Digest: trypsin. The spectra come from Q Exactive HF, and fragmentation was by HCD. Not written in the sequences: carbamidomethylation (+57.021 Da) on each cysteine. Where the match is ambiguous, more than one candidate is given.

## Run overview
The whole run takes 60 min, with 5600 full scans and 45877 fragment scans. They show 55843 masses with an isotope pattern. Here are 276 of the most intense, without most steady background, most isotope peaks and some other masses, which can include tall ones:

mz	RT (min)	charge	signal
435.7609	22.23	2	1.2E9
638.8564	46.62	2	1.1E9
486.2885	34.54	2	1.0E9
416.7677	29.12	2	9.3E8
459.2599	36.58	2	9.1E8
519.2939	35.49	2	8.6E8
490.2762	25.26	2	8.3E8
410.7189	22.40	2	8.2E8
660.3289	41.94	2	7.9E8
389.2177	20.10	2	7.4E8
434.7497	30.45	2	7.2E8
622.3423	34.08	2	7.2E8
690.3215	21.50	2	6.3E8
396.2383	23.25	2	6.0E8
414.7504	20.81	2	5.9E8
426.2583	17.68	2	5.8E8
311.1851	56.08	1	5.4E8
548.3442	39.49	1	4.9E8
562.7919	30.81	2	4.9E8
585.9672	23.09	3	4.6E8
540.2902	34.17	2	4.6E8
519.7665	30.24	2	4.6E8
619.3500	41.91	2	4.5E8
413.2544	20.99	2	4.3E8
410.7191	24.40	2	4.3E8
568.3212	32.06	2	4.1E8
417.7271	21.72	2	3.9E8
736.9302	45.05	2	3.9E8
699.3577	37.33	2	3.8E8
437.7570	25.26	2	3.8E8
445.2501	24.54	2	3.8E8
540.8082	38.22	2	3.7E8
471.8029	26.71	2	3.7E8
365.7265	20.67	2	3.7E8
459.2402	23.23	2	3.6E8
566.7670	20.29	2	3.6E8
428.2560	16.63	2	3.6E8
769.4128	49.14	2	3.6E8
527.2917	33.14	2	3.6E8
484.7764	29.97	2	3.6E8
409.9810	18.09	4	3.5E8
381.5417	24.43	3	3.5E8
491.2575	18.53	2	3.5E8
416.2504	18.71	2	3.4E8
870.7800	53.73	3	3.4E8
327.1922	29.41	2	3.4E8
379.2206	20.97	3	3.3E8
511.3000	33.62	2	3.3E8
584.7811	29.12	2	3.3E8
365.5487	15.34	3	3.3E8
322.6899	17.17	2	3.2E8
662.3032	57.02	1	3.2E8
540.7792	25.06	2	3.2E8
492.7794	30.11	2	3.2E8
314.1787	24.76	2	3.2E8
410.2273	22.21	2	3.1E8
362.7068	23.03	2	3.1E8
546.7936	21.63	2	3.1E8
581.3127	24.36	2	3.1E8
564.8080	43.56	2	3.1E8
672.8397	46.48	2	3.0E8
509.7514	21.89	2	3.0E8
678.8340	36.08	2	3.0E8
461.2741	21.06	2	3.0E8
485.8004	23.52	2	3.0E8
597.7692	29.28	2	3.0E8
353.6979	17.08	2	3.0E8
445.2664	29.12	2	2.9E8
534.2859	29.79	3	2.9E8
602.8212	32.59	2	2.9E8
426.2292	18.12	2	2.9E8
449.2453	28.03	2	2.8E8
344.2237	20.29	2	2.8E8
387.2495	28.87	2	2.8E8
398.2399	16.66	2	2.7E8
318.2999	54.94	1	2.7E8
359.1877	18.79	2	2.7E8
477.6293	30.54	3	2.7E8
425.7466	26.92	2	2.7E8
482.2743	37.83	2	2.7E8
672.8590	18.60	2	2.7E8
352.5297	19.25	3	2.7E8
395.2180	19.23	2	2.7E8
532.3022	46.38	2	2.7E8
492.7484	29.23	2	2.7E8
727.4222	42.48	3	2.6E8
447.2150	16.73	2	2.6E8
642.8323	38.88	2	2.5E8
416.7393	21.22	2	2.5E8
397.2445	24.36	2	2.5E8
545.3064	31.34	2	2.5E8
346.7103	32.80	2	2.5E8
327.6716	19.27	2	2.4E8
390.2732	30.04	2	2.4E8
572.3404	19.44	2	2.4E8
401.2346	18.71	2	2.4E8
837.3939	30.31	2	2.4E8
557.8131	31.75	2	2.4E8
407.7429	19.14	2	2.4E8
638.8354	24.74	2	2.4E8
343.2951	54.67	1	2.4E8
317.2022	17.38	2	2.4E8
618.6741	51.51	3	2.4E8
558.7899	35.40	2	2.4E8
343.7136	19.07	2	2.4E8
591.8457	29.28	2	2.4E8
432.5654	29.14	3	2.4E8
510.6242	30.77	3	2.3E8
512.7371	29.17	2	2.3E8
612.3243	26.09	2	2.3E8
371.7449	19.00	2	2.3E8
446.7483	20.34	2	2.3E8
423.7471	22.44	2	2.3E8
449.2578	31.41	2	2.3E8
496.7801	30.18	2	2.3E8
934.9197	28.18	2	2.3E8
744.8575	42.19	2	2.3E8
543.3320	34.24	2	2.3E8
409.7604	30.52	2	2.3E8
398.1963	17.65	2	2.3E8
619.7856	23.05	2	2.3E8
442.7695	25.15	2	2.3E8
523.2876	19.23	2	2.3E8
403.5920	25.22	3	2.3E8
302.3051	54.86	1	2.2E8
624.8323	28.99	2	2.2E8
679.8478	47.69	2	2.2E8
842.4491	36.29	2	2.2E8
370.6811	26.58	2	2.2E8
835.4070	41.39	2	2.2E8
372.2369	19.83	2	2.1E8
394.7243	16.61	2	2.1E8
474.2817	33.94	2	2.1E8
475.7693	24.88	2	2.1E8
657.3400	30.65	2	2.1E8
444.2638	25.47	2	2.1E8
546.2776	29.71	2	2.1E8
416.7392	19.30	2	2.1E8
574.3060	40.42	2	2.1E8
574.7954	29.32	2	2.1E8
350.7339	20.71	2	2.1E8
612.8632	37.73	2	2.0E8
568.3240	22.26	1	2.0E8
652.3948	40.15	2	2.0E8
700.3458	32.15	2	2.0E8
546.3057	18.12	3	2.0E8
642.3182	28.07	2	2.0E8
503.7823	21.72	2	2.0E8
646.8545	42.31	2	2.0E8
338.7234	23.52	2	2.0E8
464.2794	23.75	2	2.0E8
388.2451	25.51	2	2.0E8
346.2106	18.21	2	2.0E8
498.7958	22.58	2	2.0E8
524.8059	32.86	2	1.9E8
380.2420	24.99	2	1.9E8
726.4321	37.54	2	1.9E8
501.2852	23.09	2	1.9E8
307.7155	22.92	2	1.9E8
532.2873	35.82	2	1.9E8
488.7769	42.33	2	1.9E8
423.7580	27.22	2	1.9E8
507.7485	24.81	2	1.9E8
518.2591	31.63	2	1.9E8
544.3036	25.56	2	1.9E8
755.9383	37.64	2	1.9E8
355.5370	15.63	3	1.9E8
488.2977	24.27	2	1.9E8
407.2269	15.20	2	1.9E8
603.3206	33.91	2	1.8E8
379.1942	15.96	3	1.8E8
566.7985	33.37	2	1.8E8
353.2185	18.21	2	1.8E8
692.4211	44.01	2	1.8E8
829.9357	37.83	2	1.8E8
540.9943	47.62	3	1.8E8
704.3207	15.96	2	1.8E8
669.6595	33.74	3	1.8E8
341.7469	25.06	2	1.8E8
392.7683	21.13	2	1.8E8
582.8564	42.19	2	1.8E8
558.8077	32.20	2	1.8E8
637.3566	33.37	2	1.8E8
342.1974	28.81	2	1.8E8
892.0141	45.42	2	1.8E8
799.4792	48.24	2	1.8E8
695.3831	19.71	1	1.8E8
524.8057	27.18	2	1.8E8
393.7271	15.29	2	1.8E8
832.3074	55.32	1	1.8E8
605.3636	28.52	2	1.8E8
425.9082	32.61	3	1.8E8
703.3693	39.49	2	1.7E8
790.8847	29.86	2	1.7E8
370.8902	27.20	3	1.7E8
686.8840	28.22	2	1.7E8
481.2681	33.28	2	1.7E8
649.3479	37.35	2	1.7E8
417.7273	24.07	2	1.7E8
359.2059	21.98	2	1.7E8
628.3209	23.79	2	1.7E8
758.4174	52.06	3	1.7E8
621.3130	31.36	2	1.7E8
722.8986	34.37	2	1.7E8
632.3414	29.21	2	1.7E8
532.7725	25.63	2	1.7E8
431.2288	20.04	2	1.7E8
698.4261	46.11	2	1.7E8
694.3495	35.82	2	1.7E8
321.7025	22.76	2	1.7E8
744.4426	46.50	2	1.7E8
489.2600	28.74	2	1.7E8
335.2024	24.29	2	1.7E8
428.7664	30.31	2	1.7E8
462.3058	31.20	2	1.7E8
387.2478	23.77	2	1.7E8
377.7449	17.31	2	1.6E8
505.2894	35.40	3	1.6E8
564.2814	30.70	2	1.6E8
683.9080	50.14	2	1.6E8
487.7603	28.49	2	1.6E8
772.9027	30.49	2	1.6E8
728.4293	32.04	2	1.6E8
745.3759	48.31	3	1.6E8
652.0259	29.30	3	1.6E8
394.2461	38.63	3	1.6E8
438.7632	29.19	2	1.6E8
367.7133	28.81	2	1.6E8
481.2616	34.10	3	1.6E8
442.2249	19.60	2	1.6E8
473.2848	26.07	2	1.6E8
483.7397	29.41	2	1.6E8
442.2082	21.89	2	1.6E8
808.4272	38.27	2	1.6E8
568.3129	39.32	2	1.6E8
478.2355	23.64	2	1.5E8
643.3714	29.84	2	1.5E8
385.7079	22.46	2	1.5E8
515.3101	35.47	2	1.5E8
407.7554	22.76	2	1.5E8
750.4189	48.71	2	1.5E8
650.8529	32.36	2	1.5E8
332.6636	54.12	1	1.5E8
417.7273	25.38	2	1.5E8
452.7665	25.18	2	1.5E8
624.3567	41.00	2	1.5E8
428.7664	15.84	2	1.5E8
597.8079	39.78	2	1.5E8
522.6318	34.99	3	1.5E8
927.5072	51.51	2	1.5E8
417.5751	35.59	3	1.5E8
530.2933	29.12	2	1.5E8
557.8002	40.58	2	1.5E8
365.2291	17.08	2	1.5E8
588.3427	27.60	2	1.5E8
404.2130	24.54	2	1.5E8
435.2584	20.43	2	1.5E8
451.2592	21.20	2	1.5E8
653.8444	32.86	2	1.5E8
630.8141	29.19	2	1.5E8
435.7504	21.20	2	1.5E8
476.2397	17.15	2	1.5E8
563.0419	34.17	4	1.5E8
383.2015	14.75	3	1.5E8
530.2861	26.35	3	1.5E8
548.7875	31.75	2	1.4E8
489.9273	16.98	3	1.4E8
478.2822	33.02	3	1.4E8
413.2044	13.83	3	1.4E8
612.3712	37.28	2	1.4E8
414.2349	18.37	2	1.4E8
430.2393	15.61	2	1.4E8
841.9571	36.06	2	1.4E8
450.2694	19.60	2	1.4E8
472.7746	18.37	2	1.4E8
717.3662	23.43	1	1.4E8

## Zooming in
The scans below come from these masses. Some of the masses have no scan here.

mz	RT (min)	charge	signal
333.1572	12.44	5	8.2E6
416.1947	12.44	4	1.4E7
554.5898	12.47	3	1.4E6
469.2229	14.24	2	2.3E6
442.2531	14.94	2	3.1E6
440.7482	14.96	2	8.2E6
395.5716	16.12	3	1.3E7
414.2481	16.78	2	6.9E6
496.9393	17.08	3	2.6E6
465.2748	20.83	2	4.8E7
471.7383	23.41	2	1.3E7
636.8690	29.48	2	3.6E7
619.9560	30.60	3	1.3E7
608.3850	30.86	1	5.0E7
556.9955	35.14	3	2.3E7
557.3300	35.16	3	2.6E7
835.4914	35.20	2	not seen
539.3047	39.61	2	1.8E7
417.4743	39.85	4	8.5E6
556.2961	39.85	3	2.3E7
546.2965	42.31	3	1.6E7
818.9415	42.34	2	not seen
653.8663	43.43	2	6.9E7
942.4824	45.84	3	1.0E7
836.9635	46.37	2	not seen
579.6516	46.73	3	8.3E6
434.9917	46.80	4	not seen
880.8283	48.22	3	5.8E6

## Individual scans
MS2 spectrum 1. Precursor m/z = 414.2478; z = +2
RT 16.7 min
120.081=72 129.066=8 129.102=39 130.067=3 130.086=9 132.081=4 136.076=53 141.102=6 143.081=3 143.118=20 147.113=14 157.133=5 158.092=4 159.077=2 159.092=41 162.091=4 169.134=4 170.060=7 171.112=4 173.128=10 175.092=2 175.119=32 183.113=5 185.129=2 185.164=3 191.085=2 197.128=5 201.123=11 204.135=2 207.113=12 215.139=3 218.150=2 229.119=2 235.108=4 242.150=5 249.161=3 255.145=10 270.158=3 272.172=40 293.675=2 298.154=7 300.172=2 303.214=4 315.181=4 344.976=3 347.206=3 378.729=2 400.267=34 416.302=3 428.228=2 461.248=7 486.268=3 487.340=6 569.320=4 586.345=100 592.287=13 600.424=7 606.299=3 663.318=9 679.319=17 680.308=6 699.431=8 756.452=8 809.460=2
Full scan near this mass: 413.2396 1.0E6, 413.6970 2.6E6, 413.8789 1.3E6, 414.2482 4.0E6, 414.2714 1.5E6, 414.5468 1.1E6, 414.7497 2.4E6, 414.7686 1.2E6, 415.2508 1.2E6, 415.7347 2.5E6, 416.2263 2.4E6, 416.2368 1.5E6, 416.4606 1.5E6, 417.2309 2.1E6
Annotation: 175.119 [y1 +R] | 272.172 [y2 +P] | 400.267 [y3 +K] | 586.345 [y4 +W] | 293.675 [y4^2+] | 699.431 [y5 +I] | 756.452 [y6 +G] | 378.729 [y6^2+] | 129.066 [b2 +AG] | 242.150 [b3 +I] | 428.228 [b4 +W] | 158.092 [y1-17] | 255.145 [y2-17] | 569.320 [y4-17] | 143.118 [internal GI-28] | 171.112 [internal GI] | 300.172 [internal IW] | 315.181 [internal WK] | 159.092 [immonium W]
ID: AGIWKPR
Confidence in the match: near certain, 99%

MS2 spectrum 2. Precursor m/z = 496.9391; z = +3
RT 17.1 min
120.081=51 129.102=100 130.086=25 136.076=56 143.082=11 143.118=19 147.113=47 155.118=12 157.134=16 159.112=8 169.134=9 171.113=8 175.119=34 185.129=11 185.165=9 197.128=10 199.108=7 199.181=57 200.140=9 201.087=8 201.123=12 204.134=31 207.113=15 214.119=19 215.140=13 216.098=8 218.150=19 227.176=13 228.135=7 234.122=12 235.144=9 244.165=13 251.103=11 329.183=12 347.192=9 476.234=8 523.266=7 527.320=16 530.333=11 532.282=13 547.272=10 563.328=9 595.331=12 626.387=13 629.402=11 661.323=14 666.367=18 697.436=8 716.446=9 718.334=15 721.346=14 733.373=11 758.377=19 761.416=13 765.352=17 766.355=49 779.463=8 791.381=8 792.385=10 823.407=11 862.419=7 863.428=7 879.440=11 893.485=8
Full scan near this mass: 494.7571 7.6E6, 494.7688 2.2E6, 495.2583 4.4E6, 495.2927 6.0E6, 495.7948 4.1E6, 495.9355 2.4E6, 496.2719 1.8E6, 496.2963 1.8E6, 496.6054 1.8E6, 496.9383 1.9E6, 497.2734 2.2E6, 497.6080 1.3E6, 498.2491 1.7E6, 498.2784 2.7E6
Annotation: 147.113 [y1 +K] | 218.150 [y2 +A] | 347.192 [y3 +E] | 476.234 [y4 +E] | 547.272 [y5 +A] | 661.323 [y6 +N] | 718.334 [y7 +G] | 527.320 [b5] | 626.387 [b6 +V] | 129.102 [y1-18] | 130.086 [y1-17] | 200.140 [y2-18] | 201.123 [y2-17] | 329.183 [y3-18]
ID: KVLDAVAAGNAEEAK selected as M+3
Confidence in the match: near certain, 99%

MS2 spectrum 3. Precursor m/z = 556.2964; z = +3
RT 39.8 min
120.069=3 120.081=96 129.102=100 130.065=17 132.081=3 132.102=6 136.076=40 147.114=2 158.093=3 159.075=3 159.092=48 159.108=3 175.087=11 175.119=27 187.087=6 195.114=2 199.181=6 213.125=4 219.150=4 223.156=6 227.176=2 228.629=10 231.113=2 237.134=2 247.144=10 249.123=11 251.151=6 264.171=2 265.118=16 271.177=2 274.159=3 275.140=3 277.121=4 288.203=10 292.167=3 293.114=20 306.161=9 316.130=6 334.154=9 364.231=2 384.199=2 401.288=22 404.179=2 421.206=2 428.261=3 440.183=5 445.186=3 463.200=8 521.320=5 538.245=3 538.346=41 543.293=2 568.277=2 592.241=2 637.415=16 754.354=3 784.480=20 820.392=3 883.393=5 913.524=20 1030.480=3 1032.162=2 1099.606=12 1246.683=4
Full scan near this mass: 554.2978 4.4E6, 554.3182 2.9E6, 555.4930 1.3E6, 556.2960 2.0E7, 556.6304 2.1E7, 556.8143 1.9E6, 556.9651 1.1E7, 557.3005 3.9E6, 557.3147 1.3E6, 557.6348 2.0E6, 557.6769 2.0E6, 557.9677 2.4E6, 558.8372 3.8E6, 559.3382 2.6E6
Annotation: 175.119 [y1 +R] | 288.203 [y2 +I] | 401.288 [y3 +I] | 538.346 [y4 +H] | 637.415 [y5 +V] | 784.480 [y6 +F] | 913.524 [y7 +E] | 1099.606 [y8 +W] | 1246.683 [y9 +F] | 292.167 [b2 +KY] | 421.206 [b3 +E] | 568.277 [b4 +F] | 754.354 [b5 +W] | 883.393 [b6 +E] | 1030.480 [b7 +F] | 158.093 [y1-17] | 271.177 [y2-17] | 521.320 [y4-17] | 274.159 [b2-18] | 275.140 [b2-17] | 404.179 [b3-17] | 264.171 [a2] | 199.181 [internal II-28] | 219.150 [internal FV-28] | 223.156 [internal HI-28] | 227.176 [internal II] | 237.134 [internal VH] | 247.144 [internal FV] | 249.123 [internal EF-28] | 251.151 [internal HI] | 265.118 [internal YE-28] | 277.121 [internal EF] | 293.114 [internal YE] | 306.161 [internal FW-28] | 316.130 [internal WE] | 334.154 [internal FW] | 440.183 [internal YEF] | 445.186 [internal EFW-18] | 463.200 [internal EFW] | 592.241 [internal EFWE] | 120.081 [immonium F] | 136.076 [immonium Y] | 159.092 [immonium W]
ID: KYEFWEFVHIIR
Confidence in the match: near certain, 99%

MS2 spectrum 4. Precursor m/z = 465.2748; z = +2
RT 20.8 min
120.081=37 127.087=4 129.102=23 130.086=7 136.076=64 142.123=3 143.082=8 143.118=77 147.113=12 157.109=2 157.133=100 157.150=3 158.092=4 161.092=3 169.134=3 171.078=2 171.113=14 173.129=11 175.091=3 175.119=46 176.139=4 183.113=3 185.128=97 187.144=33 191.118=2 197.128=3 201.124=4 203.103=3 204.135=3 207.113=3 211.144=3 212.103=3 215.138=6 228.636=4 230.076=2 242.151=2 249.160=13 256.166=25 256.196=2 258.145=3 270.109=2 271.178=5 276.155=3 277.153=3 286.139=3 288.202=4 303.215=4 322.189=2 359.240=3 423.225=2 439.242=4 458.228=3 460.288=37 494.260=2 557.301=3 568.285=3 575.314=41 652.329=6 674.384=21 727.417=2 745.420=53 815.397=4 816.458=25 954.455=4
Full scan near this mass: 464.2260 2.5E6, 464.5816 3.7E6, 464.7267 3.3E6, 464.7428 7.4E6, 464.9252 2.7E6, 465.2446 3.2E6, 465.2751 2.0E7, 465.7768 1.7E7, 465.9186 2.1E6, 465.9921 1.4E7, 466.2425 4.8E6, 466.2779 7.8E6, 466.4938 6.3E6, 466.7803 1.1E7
Annotation: 175.119 [y1 +R] | 288.202 [y2 +I] | 359.240 [y3 +A] | 460.288 [y4 +T] | 575.314 [y5 +D] | 674.384 [y6 +V] | 745.420 [y7 +A] | 816.458 [y8 +A] | 185.128 [b2 +LA] | 256.166 [b3 +A] | 157.109 [y1-18] | 158.092 [y1-17] | 271.178 [y2-17] | 557.301 [y5-18] | 727.417 [y7-18] | 157.133 [a2] | 143.082 [internal AA] | 143.118 [internal AV-28] | 171.113 [internal AV] | 242.151 [internal AAV] | 286.139 [internal AVD]
ID: LAAVDTAIR
Confidence in the match: near certain, 99%
Probable co-eluting peptide: IYGTAFEK (2+, m/z 464.74): 147.113 [y1] | 276.155 [y2] | 277.153 [b2] | 423.225 [y3] | 494.260 [y4] | 652.329 [y6] | 815.397 [y7]

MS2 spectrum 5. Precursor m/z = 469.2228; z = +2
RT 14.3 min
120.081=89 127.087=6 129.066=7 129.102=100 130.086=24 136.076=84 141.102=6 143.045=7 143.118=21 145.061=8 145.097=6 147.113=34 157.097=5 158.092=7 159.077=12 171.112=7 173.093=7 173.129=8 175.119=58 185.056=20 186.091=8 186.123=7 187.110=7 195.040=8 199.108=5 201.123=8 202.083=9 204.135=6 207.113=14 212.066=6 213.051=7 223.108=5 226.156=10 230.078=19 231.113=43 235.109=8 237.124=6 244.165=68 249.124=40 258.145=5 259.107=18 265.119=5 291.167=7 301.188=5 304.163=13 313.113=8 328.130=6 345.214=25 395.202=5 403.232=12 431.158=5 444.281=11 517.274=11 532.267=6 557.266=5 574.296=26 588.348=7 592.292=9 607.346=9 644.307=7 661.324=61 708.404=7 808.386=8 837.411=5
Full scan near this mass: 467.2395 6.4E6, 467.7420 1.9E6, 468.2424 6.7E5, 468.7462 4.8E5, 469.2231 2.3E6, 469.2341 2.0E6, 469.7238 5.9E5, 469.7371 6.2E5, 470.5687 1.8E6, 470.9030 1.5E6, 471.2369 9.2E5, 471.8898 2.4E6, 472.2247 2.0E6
Annotation: 175.119 [y1 +R] | 304.163 [y2 +E] | 403.232 [y3 +V] | 517.274 [y4 +N] | 574.296 [y5 +G] | 661.324 [y6 +S] | 808.386 [y7 +F] | 158.092 [y1-17] | 557.266 [y5-17] | 644.307 [y6-17] | 259.107 [b2-18] | 249.124 [a2] | 120.081 [immonium F]
ID: EFSGNVER
Confidence in the match: near certain, 99%

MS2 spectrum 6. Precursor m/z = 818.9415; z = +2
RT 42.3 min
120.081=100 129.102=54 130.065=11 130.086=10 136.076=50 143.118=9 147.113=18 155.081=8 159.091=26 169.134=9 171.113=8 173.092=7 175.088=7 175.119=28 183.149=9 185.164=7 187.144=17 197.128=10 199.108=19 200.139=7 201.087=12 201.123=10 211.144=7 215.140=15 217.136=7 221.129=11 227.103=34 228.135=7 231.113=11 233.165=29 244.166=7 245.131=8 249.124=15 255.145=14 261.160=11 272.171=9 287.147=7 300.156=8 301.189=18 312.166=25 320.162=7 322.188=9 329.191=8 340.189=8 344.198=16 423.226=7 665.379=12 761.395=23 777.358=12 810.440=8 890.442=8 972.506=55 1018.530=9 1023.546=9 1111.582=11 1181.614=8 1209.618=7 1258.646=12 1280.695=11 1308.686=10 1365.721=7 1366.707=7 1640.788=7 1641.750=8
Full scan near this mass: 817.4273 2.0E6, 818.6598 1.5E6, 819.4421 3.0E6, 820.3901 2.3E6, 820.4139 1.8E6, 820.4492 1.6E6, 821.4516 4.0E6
Annotation: 175.119 [y1 +R] | 272.171 [y2 +P] | 329.191 [y3 +G] | 972.506 [y8] | 249.124 [b2 +FT] | 665.379 [b5 +LFR] | 1023.546 [b8 +PFN] | 1209.618 [b9 +W] | 1308.686 [b10 +V] | 1365.721 [b11 +G] | 255.145 [y2-17] | 312.166 [y3-17] | 1111.582 [y9-17] | 1258.646 [y10-17] | 231.113 [b2-18] | 344.198 [b3-18] | 221.129 [a2] | 1280.695 [a10] | 810.440 [p-17^2+] | 155.081 [internal GP] | 187.144 [internal TL-28] | 197.128 [internal TL-18] | 215.140 [internal TL] | 233.165 [internal LF-28] | 261.160 [internal LF] | 120.081 [immonium F] | 159.091 [immonium W]
ID: FTLFRPFNWVGPR
Confidence in the match: near certain, 99%

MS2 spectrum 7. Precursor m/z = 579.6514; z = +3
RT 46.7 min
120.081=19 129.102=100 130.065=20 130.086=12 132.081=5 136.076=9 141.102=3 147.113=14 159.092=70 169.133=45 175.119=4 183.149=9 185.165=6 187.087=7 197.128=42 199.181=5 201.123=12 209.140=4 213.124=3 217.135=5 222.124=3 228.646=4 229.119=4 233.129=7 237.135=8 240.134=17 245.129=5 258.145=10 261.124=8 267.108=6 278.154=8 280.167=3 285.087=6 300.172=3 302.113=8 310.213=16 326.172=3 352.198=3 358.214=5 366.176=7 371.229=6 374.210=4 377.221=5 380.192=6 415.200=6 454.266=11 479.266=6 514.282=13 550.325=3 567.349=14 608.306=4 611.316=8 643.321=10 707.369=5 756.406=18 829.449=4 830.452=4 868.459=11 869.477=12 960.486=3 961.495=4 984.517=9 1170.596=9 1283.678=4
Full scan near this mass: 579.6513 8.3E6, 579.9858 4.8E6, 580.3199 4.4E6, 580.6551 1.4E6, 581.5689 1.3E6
Annotation: 147.113 [y1 +K] | 278.154 [y2 +M] | 377.221 [y3 +V] | 514.282 [y4 +H] | 643.321 [y5 +E] | 756.406 [y6 +L] | 984.517 [y8 +DI] | 1170.596 [y9 +W] | 1283.678 [y10 +I] | 258.145 [b2 +KE] | 454.266 [b4 +PV] | 567.349 [b5 +I] | 868.459 [b7 +WD] | 129.102 [y1-18] | 130.086 [y1-17] | 261.124 [y2-17] | 240.134 [b2-18] | 550.325 [b5-17] | 310.213 [internal PVI] | 326.172 [internal EPV] | 366.176 [internal EHV] | 380.192 [internal LEH] | 415.200 [internal IWD] | 611.316 [internal PVIWD] | 159.092 [immonium W]
ID: KEPVIWDILEHVMK
Confidence in the match: near certain, 99%

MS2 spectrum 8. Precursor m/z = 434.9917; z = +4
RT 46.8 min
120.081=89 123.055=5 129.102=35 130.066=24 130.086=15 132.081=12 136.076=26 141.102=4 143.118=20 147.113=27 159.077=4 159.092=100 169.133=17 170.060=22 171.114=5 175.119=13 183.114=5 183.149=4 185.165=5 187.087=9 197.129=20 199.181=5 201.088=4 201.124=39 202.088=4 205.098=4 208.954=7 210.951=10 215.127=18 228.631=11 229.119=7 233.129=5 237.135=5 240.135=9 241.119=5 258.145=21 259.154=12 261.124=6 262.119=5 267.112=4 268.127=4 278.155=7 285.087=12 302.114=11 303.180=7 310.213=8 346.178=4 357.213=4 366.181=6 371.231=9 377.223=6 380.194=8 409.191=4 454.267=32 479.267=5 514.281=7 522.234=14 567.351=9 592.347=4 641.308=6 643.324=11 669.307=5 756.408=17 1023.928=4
Same neutral mass as scan 7, in a different charge state and at about the same time. The peaks in common include scan 7's b4, b5, y1, y2, y3, y4, y5 and y6.
Annotation: 147.113 [y1 +K] | 278.155 [y2 +M] | 377.223 [y3 +V] | 514.281 [y4 +H] | 643.324 [y5 +E] | 756.408 [y6 +L] | 258.145 [b2 +KE] | 454.267 [b4 +PV] | 567.351 [b5 +I] | 129.102 [y1-18] | 130.086 [y1-17] | 261.124 [y2-17] | 240.135 [b2-18] | 241.119 [b2-17] | 310.213 [internal PVI] | 366.181 [internal EHV] | 380.194 [internal LEH] | 159.092 [immonium W]
ID: KEPVIWDILEHVMK
Confidence in the match: near certain, 99%

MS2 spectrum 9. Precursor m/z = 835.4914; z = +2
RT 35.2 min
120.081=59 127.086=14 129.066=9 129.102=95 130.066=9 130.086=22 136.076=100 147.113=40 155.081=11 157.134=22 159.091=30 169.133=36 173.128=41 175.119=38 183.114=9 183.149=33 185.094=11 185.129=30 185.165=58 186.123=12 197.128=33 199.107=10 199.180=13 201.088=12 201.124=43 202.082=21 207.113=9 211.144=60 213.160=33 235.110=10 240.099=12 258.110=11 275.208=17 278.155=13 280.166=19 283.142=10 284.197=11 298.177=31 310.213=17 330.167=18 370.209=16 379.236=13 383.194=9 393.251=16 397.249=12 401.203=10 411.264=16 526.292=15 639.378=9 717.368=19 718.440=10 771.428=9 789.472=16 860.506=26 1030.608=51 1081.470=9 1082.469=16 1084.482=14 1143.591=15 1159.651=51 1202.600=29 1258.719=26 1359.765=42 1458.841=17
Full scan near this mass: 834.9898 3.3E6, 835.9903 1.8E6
Annotation: 147.113 [y1 +K] | 275.208 [y2 +K] | 789.472 [y7] | 860.506 [y8 +A] | 1030.608 [y10 +GL] | 1159.651 [y11 +E] | 1258.719 [y12 +V] | 1359.765 [y13 +T] | 1458.841 [y14 +V] | 211.144 [b2 +IP] | 310.213 [b3 +V] | 411.264 [b4 +T] | 639.378 [b6 +VE] | 129.102 [y1-18] | 130.086 [y1-17] | 393.251 [b4-18] | 183.149 [a2] | 280.166 [internal PVT-18] | 298.177 [internal PVT] | 330.167 [internal TVE] | 397.249 [internal PVTV] | 526.292 [internal PVTVE]
ID: IPVTVEGLAAMQALKK selected as M+1
Confidence in the match: near certain, 99%

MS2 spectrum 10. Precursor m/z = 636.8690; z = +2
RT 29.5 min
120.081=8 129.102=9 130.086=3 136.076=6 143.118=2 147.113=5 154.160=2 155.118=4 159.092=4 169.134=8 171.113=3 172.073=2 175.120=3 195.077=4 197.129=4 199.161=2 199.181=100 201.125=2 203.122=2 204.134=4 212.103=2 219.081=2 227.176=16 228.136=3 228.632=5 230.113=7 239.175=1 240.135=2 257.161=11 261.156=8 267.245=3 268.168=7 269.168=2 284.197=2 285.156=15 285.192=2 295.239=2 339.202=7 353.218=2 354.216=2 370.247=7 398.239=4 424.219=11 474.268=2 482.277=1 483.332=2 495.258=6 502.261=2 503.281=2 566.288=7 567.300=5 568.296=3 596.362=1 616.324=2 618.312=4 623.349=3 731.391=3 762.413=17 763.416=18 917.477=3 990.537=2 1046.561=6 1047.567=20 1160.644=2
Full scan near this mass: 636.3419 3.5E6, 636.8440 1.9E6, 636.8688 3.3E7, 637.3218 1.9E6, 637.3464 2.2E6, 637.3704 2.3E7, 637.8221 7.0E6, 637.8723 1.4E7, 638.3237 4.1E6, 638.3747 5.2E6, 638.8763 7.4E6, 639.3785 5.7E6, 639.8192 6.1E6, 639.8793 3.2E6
Annotation: 147.113 [y1 +K] | 204.134 [y2 +G] | 261.156 [y3 +G] | 424.219 [y4 +Y] | 495.258 [y5 +A] | 566.288 [y6 +A] | 762.413 [y8 +PV] | 1046.561 [y12] | 227.176 [b2 +II] | 284.197 [b3 +G] | 398.239 [b5 +GG] | 129.102 [y1-18] | 130.086 [y1-17] | 199.181 [a2] | 370.247 [a5] | 143.118 [internal IG-28] | 169.134 [internal PV-28] | 171.113 [internal IG] | 172.073 [internal GGG] | 197.129 [internal PV] | 228.136 [internal IGG] | 268.168 [internal GLP] | 285.156 [internal IGGG] | 339.202 [internal PVAA] | 136.076 [immonium Y]
ID: IIGGGLPVAAYGGK
Confidence in the match: near certain, 99%

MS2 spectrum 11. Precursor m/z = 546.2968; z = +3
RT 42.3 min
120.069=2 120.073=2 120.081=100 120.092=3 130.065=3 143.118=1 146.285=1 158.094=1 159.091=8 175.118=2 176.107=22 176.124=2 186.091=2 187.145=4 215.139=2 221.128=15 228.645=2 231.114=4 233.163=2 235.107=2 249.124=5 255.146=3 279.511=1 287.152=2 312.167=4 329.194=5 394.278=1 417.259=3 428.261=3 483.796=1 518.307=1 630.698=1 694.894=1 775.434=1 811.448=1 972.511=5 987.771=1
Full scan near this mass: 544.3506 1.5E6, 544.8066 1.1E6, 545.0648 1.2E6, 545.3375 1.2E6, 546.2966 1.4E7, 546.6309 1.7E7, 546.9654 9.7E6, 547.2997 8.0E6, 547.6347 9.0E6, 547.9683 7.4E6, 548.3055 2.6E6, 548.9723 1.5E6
The same neutral mass as scan 6, in a different charge state and at about the same time. Shared peaks include scan 6's b2, y1, y3 and y8.
Annotation: 175.118 [y1 +R] | 329.194 [y3 +GP] | 428.261 [y4 +V] | 972.511 [y8] | 694.894 [y11^2+ +LFR] | 249.124 [b2 +FT] | 158.094 [y1-17] | 255.146 [y2-17] | 312.167 [y3-17] | 231.114 [b2-18] | 221.128 [a2] | 187.145 [internal TL-28] | 215.139 [internal TL] | 417.259 [internal LFR] | 518.307 [internal TLFR] | 120.081 [immonium F] | 159.091 [immonium W]
ID: FTLFRPFNWVGPR
Confidence in the match: very likely, 90%

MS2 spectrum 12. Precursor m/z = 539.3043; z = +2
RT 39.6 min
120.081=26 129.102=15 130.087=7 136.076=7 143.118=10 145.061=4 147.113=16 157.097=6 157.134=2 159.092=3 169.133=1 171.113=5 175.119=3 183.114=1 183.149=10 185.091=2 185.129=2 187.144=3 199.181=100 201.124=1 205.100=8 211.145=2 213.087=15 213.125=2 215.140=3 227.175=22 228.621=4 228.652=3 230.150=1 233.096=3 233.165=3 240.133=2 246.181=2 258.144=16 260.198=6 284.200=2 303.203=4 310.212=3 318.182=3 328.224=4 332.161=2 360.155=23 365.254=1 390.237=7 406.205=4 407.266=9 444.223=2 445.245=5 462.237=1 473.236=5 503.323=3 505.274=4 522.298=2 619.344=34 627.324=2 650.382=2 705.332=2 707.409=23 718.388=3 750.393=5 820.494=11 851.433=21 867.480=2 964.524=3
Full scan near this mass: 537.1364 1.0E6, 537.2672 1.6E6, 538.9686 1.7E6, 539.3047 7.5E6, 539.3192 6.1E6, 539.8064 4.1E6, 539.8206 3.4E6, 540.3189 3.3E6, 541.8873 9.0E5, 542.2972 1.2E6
Annotation: 147.113 [y1 +K] | 260.198 [y2 +L] | 407.266 [y3 +F] | 522.298 [y4 +D] | 619.344 [y5 +P] | 750.393 [y6 +M] | 851.433 [y7 +T] | 964.524 [y8 +I] | 227.175 [b2 +II] | 328.224 [b3 +T] | 129.102 [y1-18] | 130.087 [y1-17] | 390.237 [y3-17] | 505.274 [y4-17] | 310.212 [b3-18] | 199.181 [a2] | 185.091 [internal PD-28] | 187.144 [internal IT-28] | 205.100 [internal TM-28] | 213.087 [internal PD] | 215.140 [internal IT] | 233.096 [internal TM] | 360.155 [internal PDF] | 120.081 [immonium F]
ID: IITMPDFLK
Confidence in the match: near certain, 99%

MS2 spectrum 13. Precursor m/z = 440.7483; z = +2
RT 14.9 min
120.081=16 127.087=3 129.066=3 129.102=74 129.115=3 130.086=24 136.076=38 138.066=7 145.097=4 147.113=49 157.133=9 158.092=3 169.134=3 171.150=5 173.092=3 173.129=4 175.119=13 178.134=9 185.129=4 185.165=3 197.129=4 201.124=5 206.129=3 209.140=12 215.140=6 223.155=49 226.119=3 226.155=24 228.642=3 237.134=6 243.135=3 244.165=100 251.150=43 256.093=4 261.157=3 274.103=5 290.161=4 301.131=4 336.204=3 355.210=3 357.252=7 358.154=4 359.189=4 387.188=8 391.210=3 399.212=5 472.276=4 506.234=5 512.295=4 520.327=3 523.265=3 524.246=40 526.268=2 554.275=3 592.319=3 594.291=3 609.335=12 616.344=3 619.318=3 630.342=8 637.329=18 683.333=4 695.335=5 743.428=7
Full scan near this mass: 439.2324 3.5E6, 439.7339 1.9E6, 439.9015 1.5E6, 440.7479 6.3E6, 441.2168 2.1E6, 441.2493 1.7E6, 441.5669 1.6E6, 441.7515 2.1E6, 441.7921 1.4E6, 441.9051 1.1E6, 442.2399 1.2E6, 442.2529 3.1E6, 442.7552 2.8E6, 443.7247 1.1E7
Annotation: 147.113 [y1 +K] | 244.165 [y2 +P] | 357.252 [y3 +I] | 472.276 [y4 +D] | 630.342 [y6 +GT] | 743.428 [y7 +L] | 251.150 [b2 +HL] | 524.246 [b5 +GTD] | 637.329 [b6 +I] | 129.102 [y1-18] | 130.086 [y1-17] | 226.155 [y2-18] | 290.161 [b3-18] | 391.210 [b4-18] | 506.234 [b5-18] | 619.318 [b6-18] | 223.155 [a2] | 609.335 [a6] | 256.093 [internal GTD-18] | 274.103 [internal GTD] | 387.188 [internal LGTD]
ID: HLGTDIPK
Confidence in the match: near certain, 99%

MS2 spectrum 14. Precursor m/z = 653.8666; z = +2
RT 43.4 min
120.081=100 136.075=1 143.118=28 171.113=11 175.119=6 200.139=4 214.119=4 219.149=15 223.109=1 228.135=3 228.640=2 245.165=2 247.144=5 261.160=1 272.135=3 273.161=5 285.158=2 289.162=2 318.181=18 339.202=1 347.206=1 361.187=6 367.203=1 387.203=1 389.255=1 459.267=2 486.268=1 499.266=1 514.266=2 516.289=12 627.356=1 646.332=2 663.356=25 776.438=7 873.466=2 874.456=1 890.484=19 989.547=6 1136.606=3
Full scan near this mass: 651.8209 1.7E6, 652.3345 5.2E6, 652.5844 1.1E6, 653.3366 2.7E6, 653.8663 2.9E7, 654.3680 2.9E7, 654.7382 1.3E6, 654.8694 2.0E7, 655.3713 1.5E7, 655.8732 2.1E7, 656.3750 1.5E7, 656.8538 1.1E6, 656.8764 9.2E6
Annotation: 175.119 [y1 +R] | 289.162 [y2 +N] | 459.267 [y4 +GI] | 516.289 [y5 +G] | 663.356 [y6 +F] | 776.438 [y7 +I] | 890.484 [y8 +N] | 989.547 [y9 +V] | 171.113 [b2 +GI] | 318.181 [b3 +F] | 272.135 [y2-17] | 499.266 [y5-17] | 646.332 [y6-17] | 514.266 [b5-17] | 143.118 [a2] | 200.139 [internal NI-28] | 214.119 [internal VN] | 219.149 [internal FV-28] | 228.135 [internal NI] | 247.144 [internal FV] | 261.160 [internal IF] | 285.158 [internal GIN] | 361.187 [internal FVN] | 120.081 [immonium F]
ID: GIFVNIFGGINR
Confidence in the match: near certain, 99%

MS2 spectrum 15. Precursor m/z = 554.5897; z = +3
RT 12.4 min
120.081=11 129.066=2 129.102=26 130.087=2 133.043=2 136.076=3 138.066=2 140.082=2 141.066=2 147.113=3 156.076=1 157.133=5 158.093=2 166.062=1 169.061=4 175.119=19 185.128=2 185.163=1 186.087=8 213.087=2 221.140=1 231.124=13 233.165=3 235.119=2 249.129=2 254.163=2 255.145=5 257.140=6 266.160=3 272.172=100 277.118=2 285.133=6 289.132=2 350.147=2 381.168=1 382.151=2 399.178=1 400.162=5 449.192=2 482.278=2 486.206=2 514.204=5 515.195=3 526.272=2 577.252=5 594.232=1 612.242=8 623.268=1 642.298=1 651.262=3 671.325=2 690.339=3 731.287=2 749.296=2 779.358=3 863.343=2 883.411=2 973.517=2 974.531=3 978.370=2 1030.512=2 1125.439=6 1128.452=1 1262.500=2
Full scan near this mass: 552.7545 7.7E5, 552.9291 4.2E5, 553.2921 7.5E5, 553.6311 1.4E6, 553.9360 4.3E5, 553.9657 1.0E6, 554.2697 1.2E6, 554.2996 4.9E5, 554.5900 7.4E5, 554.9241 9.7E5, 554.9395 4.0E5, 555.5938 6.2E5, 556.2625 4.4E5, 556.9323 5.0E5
Annotation: 175.119 [y1 +R] | 272.172 [y2 +P] | 671.325 [y5 +HFD] | 883.411 [y7 +PD] | 266.160 [b2 +KH] | 642.298 [b5 +FND] | 779.358 [b6 +H] | 158.093 [y1-17] | 254.163 [y2-18] | 255.145 [y2-17] | 213.087 [internal PD] | 235.119 [internal HP] | 257.140 [internal HF-28] | 285.133 [internal HF] | 350.147 [internal DHP] | 399.178 [internal HFN] | 400.162 [internal DHF] | 514.204 [internal HFND] | 612.242 [internal PDHFD] | 120.081 [immonium F]
ID: KHFNDHPDHFDPR
Confidence in the match: near certain, 99%

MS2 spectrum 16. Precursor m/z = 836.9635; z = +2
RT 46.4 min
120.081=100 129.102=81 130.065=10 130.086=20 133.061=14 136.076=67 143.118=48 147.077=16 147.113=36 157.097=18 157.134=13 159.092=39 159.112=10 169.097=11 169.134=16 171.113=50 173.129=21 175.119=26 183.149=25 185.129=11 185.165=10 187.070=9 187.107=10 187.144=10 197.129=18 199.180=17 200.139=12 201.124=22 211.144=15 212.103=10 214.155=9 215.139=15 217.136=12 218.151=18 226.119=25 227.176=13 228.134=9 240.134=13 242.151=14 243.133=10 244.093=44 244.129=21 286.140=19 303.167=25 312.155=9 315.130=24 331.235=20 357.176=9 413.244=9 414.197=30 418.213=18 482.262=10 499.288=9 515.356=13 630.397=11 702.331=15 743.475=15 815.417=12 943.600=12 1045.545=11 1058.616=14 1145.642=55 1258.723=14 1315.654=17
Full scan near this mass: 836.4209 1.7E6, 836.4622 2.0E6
Annotation: 147.113 [y1 +K] | 218.151 [y2 +A] | 331.235 [y3 +L] | 515.356 [y5 +AI] | 743.475 [y7 +LD] | 1058.616 [y10 +DSI] | 1145.642 [y11 +S] | 1258.723 [y12 +I] | 171.113 [b2 +VA] | 286.140 [b3 +D] | 414.197 [b4 +Q] | 129.102 [y1-18] | 130.086 [y1-17] | 200.139 [y2-18] | 201.124 [y2-17] | 143.118 [a2] | 315.130 [internal ADQ] | 357.176 [internal DQI]
ID: VADQISDSILDAILAK selected as M+1
Confidence in the match: near certain, 99%

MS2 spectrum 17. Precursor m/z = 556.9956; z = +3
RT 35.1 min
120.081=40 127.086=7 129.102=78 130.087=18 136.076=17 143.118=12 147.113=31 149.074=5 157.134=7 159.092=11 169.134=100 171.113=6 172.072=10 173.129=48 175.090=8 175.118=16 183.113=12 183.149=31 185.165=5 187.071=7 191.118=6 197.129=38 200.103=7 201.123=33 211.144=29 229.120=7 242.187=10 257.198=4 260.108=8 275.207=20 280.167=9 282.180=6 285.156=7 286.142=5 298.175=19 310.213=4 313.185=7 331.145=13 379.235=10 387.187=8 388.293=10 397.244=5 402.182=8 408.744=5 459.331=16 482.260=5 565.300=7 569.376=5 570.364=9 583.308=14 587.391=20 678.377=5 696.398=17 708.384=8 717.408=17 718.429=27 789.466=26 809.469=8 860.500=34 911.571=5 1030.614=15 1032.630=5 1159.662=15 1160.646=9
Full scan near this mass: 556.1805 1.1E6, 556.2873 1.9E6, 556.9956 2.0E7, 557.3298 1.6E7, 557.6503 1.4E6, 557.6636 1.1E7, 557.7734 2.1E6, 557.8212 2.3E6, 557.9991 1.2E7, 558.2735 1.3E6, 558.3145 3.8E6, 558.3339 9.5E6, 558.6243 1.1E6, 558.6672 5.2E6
Annotation: 147.113 [y1 +K] | 275.207 [y2 +K] | 388.293 [y3 +L] | 459.331 [y4 +A] | 587.391 [y5 +Q] | 718.429 [y6 +M] | 789.466 [y7 +A] | 860.500 [y8 +A] | 1030.614 [y10 +GL] | 1159.662 [y11 +E] | 211.144 [b2 +IP] | 310.213 [b3 +V] | 696.398 [b7] | 809.469 [b8 +L] | 129.102 [y1-18] | 130.087 [y1-17] | 257.198 [y2-18] | 570.364 [y5-17] | 678.377 [b7-18] | 183.149 [a2] | 280.167 [internal PVT-18] | 286.142 [internal VEG] | 298.175 [internal PVT] | 313.185 [internal QAL] | 331.145 [internal AMQ] | 387.187 [internal TVEG] | 397.244 [internal PVTV] | 402.182 [internal AAMQ] | 583.308 [internal PVTVEG]
ID: IPVTVEGLAAMQALKK
Confidence in the match: near certain, 99%

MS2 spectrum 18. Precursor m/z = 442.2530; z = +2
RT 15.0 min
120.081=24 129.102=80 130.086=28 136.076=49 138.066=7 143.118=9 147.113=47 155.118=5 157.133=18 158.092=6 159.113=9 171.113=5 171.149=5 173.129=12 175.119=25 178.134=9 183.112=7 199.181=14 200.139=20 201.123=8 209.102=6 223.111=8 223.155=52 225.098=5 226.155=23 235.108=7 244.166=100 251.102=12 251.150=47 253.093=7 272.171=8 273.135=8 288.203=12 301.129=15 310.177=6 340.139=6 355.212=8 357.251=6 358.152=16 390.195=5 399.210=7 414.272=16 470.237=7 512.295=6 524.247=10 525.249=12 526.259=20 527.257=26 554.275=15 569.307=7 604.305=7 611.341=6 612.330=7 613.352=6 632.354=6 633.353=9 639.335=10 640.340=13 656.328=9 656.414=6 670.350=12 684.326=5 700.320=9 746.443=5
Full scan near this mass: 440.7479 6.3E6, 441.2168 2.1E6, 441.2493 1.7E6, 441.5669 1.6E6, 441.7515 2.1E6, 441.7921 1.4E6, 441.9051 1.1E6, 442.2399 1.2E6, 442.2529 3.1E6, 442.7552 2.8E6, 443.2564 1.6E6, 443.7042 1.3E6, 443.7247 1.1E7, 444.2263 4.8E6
Annotation: 147.113 [y1 +K] | 244.166 [y2 +P] | 357.251 [y3 +I] | 251.150 [b2 +HL] | 524.247 [b5 +GTD] | 129.102 [y1-18] | 130.086 [y1-17] | 226.155 [y2-18] | 612.330 [y6-18] | 223.155 [a2] | 525.249 [b5 13C]
ID: HLGTDIPK selected as M+3
Confidence in the match: very likely, 95%

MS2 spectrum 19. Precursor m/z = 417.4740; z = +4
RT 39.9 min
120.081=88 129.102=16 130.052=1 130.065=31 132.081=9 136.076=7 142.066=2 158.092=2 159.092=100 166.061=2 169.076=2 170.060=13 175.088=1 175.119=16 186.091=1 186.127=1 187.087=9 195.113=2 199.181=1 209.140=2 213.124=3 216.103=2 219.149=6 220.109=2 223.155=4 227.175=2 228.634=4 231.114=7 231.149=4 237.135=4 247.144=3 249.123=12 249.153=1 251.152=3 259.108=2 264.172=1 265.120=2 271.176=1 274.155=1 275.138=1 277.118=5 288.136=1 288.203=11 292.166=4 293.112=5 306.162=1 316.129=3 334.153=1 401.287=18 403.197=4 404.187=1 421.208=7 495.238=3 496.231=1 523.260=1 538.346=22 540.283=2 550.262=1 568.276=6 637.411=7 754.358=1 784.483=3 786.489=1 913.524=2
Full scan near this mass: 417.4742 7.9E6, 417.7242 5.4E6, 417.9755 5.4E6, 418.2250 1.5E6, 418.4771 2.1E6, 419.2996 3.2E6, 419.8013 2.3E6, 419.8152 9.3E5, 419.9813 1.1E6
The same neutral mass as scan 3, at another charge and at about the same time. Recurring here: scan 3's b5, y1, y2, y3, y4, y5, y6 and y7.
Annotation: 175.119 [y1 +R] | 288.203 [y2 +I] | 401.287 [y3 +I] | 538.346 [y4 +H] | 637.411 [y5 +V] | 784.483 [y6 +F] | 913.524 [y7 +E] | 292.166 [b2 +KY] | 421.208 [b3 +E] | 568.276 [b4 +F] | 754.358 [b5 +W] | 158.092 [y1-17] | 271.176 [y2-17] | 274.155 [b2-18] | 275.138 [b2-17] | 403.197 [b3-18] | 550.262 [b4-18] | 264.172 [a2] | 540.283 [a4] | 199.181 [internal II-28] | 209.140 [internal VH-28] | 219.149 [internal FV-28] | 223.155 [internal HI-28] | 227.175 [internal II] | 237.135 [internal VH] | 247.144 [internal FV] | 249.123 [internal EF-28] | 251.152 [internal HI] | 259.108 [internal EF-18] | 265.120 [internal YE-28] | 277.118 [internal EF] | 288.136 [internal WE-28] | 293.112 [internal YE] | 306.162 [internal FW-28] | 316.129 [internal WE] | 334.153 [internal FW] | 120.081 [immonium F] | 136.076 [immonium Y] | 159.092 [immonium W]
ID: KYEFWEFVHIIR
Confidence in the match: near certain, 99%

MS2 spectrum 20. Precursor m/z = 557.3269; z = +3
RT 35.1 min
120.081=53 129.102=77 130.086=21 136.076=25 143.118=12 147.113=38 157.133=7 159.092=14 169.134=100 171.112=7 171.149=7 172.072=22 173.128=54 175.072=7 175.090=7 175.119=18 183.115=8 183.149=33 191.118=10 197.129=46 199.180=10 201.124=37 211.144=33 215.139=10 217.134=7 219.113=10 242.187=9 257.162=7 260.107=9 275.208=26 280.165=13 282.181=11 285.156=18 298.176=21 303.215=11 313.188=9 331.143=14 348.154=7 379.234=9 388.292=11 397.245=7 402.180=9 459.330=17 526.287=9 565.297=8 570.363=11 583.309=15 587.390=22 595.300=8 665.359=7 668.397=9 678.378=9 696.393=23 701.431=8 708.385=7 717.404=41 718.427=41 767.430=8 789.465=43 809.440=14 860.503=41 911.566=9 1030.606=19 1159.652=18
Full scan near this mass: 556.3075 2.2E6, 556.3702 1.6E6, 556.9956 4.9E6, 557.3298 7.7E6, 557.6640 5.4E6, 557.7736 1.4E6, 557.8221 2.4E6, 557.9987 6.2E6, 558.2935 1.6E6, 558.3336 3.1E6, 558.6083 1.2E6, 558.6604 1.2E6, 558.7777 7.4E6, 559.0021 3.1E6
Annotation: 147.113 [y1 +K] | 275.208 [y2 +K] | 388.292 [y3 +L] | 459.330 [y4 +A] | 587.390 [y5 +Q] | 718.427 [y6 +M] | 789.465 [y7 +A] | 860.503 [y8 +A] | 1030.606 [y10 +GL] | 1159.652 [y11 +E] | 211.144 [b2 +IP] | 696.393 [b7] | 129.102 [y1-18] | 130.086 [y1-17] | 570.363 [y5-17] | 678.378 [b7-18] | 183.149 [a2] | 668.397 [a7] | 280.165 [internal PVT-18] | 298.176 [internal PVT] | 313.188 [internal QAL] | 331.143 [internal AMQ] | 397.245 [internal PVTV] | 402.180 [internal AAMQ] | 526.287 [internal PVTVE] | 583.309 [internal PVTVEG]
ID: IPVTVEGLAAMQALKK selected as M+1
Confidence in the match: near certain, 99%

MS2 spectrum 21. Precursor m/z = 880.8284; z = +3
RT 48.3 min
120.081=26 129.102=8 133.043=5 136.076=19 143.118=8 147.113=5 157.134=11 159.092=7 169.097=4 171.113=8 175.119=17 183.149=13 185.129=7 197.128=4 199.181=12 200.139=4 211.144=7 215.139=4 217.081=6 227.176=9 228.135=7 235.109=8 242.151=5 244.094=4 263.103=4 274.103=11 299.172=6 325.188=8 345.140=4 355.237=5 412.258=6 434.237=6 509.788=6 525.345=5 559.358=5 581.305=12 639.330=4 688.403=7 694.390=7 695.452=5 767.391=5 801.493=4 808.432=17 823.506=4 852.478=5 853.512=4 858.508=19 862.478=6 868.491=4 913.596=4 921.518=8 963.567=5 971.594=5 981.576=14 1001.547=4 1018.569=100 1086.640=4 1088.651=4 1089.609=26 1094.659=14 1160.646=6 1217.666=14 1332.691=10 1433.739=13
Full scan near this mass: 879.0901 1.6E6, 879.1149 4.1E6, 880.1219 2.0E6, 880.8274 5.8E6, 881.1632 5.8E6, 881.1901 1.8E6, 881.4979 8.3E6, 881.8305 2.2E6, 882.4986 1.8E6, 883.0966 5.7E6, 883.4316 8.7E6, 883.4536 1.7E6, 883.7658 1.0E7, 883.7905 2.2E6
Annotation: 175.119 [y1 +R] | 434.237 [y4 +STA] | 581.305 [y5 +F] | 694.390 [y6 +L] | 808.432 [y7 +N] | 921.518 [y8 +L] | 1018.569 [y9 +P] | 509.788 [y9^2+] | 1089.609 [y10 +A] | 1160.646 [y11 +A] | 1217.666 [y12 +G] | 1332.691 [y13 +D] | 1433.739 [y14 +T] | 227.176 [b2 +LL] | 355.237 [b3 +Q] | 412.258 [b4 +G] | 525.345 [b5 +L] | 695.452 [b7 +GL] | 823.506 [b8 +Q] | 981.576 [b10 +SA] | 1094.659 [b11 +L] | 1001.547 [y9-17] | 963.567 [b10-18] | 199.181 [a2] | 143.118 [internal GL-28] | 157.134 [internal AL-28] | 169.097 [internal AP] | 171.113 [internal GL] | 183.149 [internal PL-28] | 185.129 [internal AL] | 197.128 [internal IT-18] | 200.139 [internal LN-28] | 211.144 [internal PL] | 215.139 [internal IT] | 217.081 [internal TD] | 228.135 [internal LN] | 235.109 [internal FS] | 242.151 [internal LQ] | 244.094 [internal DGA] | 274.103 [internal TDG] | 299.172 [internal LQG] | 325.188 [internal PLN] | 345.140 [internal TDGA] | 120.081 [immonium F]
ID: LLQGLGLQSALITDGAAPLNLFSTAR
Confidence in the match: near certain, 99%

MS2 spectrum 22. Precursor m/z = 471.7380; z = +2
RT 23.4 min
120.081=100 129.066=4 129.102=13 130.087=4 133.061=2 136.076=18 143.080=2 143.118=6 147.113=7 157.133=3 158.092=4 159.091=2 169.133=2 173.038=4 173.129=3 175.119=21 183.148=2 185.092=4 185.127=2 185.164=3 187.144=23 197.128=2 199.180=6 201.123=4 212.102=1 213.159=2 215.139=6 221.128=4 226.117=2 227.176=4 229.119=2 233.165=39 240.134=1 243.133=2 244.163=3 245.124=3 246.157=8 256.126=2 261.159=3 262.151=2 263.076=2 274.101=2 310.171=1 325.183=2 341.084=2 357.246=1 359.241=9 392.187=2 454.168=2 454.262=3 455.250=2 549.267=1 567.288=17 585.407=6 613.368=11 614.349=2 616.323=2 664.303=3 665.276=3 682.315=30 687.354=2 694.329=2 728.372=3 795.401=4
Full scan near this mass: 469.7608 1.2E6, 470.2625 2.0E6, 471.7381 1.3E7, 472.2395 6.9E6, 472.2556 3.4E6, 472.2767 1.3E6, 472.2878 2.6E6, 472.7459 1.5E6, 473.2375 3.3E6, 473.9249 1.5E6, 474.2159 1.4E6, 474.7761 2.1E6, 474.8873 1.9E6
Annotation: 175.119 [y1 +R] | 262.151 [y2 +S] | 567.288 [y5 +GTF] | 682.315 [y6 +D] | 795.401 [y7 +I] | 261.159 [b2 +FI] | 158.092 [y1-17] | 245.124 [y2-17] | 664.303 [y6-18] | 233.165 [a2] | 201.123 [internal ID-28] | 229.119 [internal ID] | 274.101 [internal DGT] | 120.081 [immonium F]
ID: FIDGTFSR
Confidence in the match: near certain, 99%

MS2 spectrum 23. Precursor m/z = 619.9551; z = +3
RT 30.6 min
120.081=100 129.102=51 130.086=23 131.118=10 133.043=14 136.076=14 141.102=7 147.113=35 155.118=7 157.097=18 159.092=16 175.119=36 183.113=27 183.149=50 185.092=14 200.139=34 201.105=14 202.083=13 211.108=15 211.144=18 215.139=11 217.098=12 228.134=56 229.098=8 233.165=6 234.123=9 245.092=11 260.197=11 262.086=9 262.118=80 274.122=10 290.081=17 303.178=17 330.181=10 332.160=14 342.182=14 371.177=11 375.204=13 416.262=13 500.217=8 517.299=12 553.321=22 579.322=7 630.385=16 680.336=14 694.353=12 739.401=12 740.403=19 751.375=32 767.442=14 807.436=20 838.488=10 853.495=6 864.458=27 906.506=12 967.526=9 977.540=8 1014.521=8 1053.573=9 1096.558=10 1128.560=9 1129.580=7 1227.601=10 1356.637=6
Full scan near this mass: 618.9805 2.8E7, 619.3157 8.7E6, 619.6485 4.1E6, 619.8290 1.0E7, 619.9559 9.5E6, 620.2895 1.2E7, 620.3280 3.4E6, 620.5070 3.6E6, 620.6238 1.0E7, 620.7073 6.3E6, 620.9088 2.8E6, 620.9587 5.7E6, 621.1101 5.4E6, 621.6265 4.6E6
Annotation: 147.113 [y1 +K] | 260.197 [y2 +L] | 517.299 [y4 +EQ] | 630.385 [y5 +L] | 767.442 [y6 +H] | 838.488 [y7 +A] | 967.526 [y8 +E] | 1096.558 [y9 +E] | 1227.601 [y10 +M] | 1356.637 [y11 +E] | 229.098 [b2 +MP] | 342.182 [b3 +L] | 129.102 [y1-18] | 130.086 [y1-17] | 201.105 [a2] | 133.043 [immonium C(cam)]
ID: MPLCEMEEAHLEQLK
Confidence in the match: near certain, 99%

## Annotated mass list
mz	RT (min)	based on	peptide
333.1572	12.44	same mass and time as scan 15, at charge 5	KHFNDHPDHFDPR
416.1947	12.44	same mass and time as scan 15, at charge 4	KHFNDHPDHFDPR
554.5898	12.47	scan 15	KHFNDHPDHFDPR
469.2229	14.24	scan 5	EFSGNVER
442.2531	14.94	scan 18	HLGTDIPK selected as M+3
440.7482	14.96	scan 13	HLGTDIPK
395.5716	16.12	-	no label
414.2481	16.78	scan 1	AGIWKPR
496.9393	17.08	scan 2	KVLDAVAAGNAEEAK selected as M+3
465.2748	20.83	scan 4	LAAVDTAIR
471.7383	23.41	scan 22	FIDGTFSR
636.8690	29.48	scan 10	IIGGGLPVAAYGGK
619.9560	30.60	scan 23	MPLCEMEEAHLEQLK
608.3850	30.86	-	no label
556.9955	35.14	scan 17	IPVTVEGLAAMQALKK
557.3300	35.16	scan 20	IPVTVEGLAAMQALKK selected as M+1
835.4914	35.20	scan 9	IPVTVEGLAAMQALKK selected as M+1
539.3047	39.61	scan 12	IITMPDFLK
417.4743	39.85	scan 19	KYEFWEFVHIIR
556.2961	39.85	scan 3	KYEFWEFVHIIR
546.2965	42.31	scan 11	FTLFRPFNWVGPR
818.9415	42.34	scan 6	FTLFRPFNWVGPR
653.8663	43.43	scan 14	GIFVNIFGGINR
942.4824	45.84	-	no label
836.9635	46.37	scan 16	VADQISDSILDAILAK selected as M+1
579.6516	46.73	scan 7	KEPVIWDILEHVMK
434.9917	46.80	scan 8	KEPVIWDILEHVMK
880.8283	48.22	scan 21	LLQGLGLQSALITDGAAPLNLFSTAR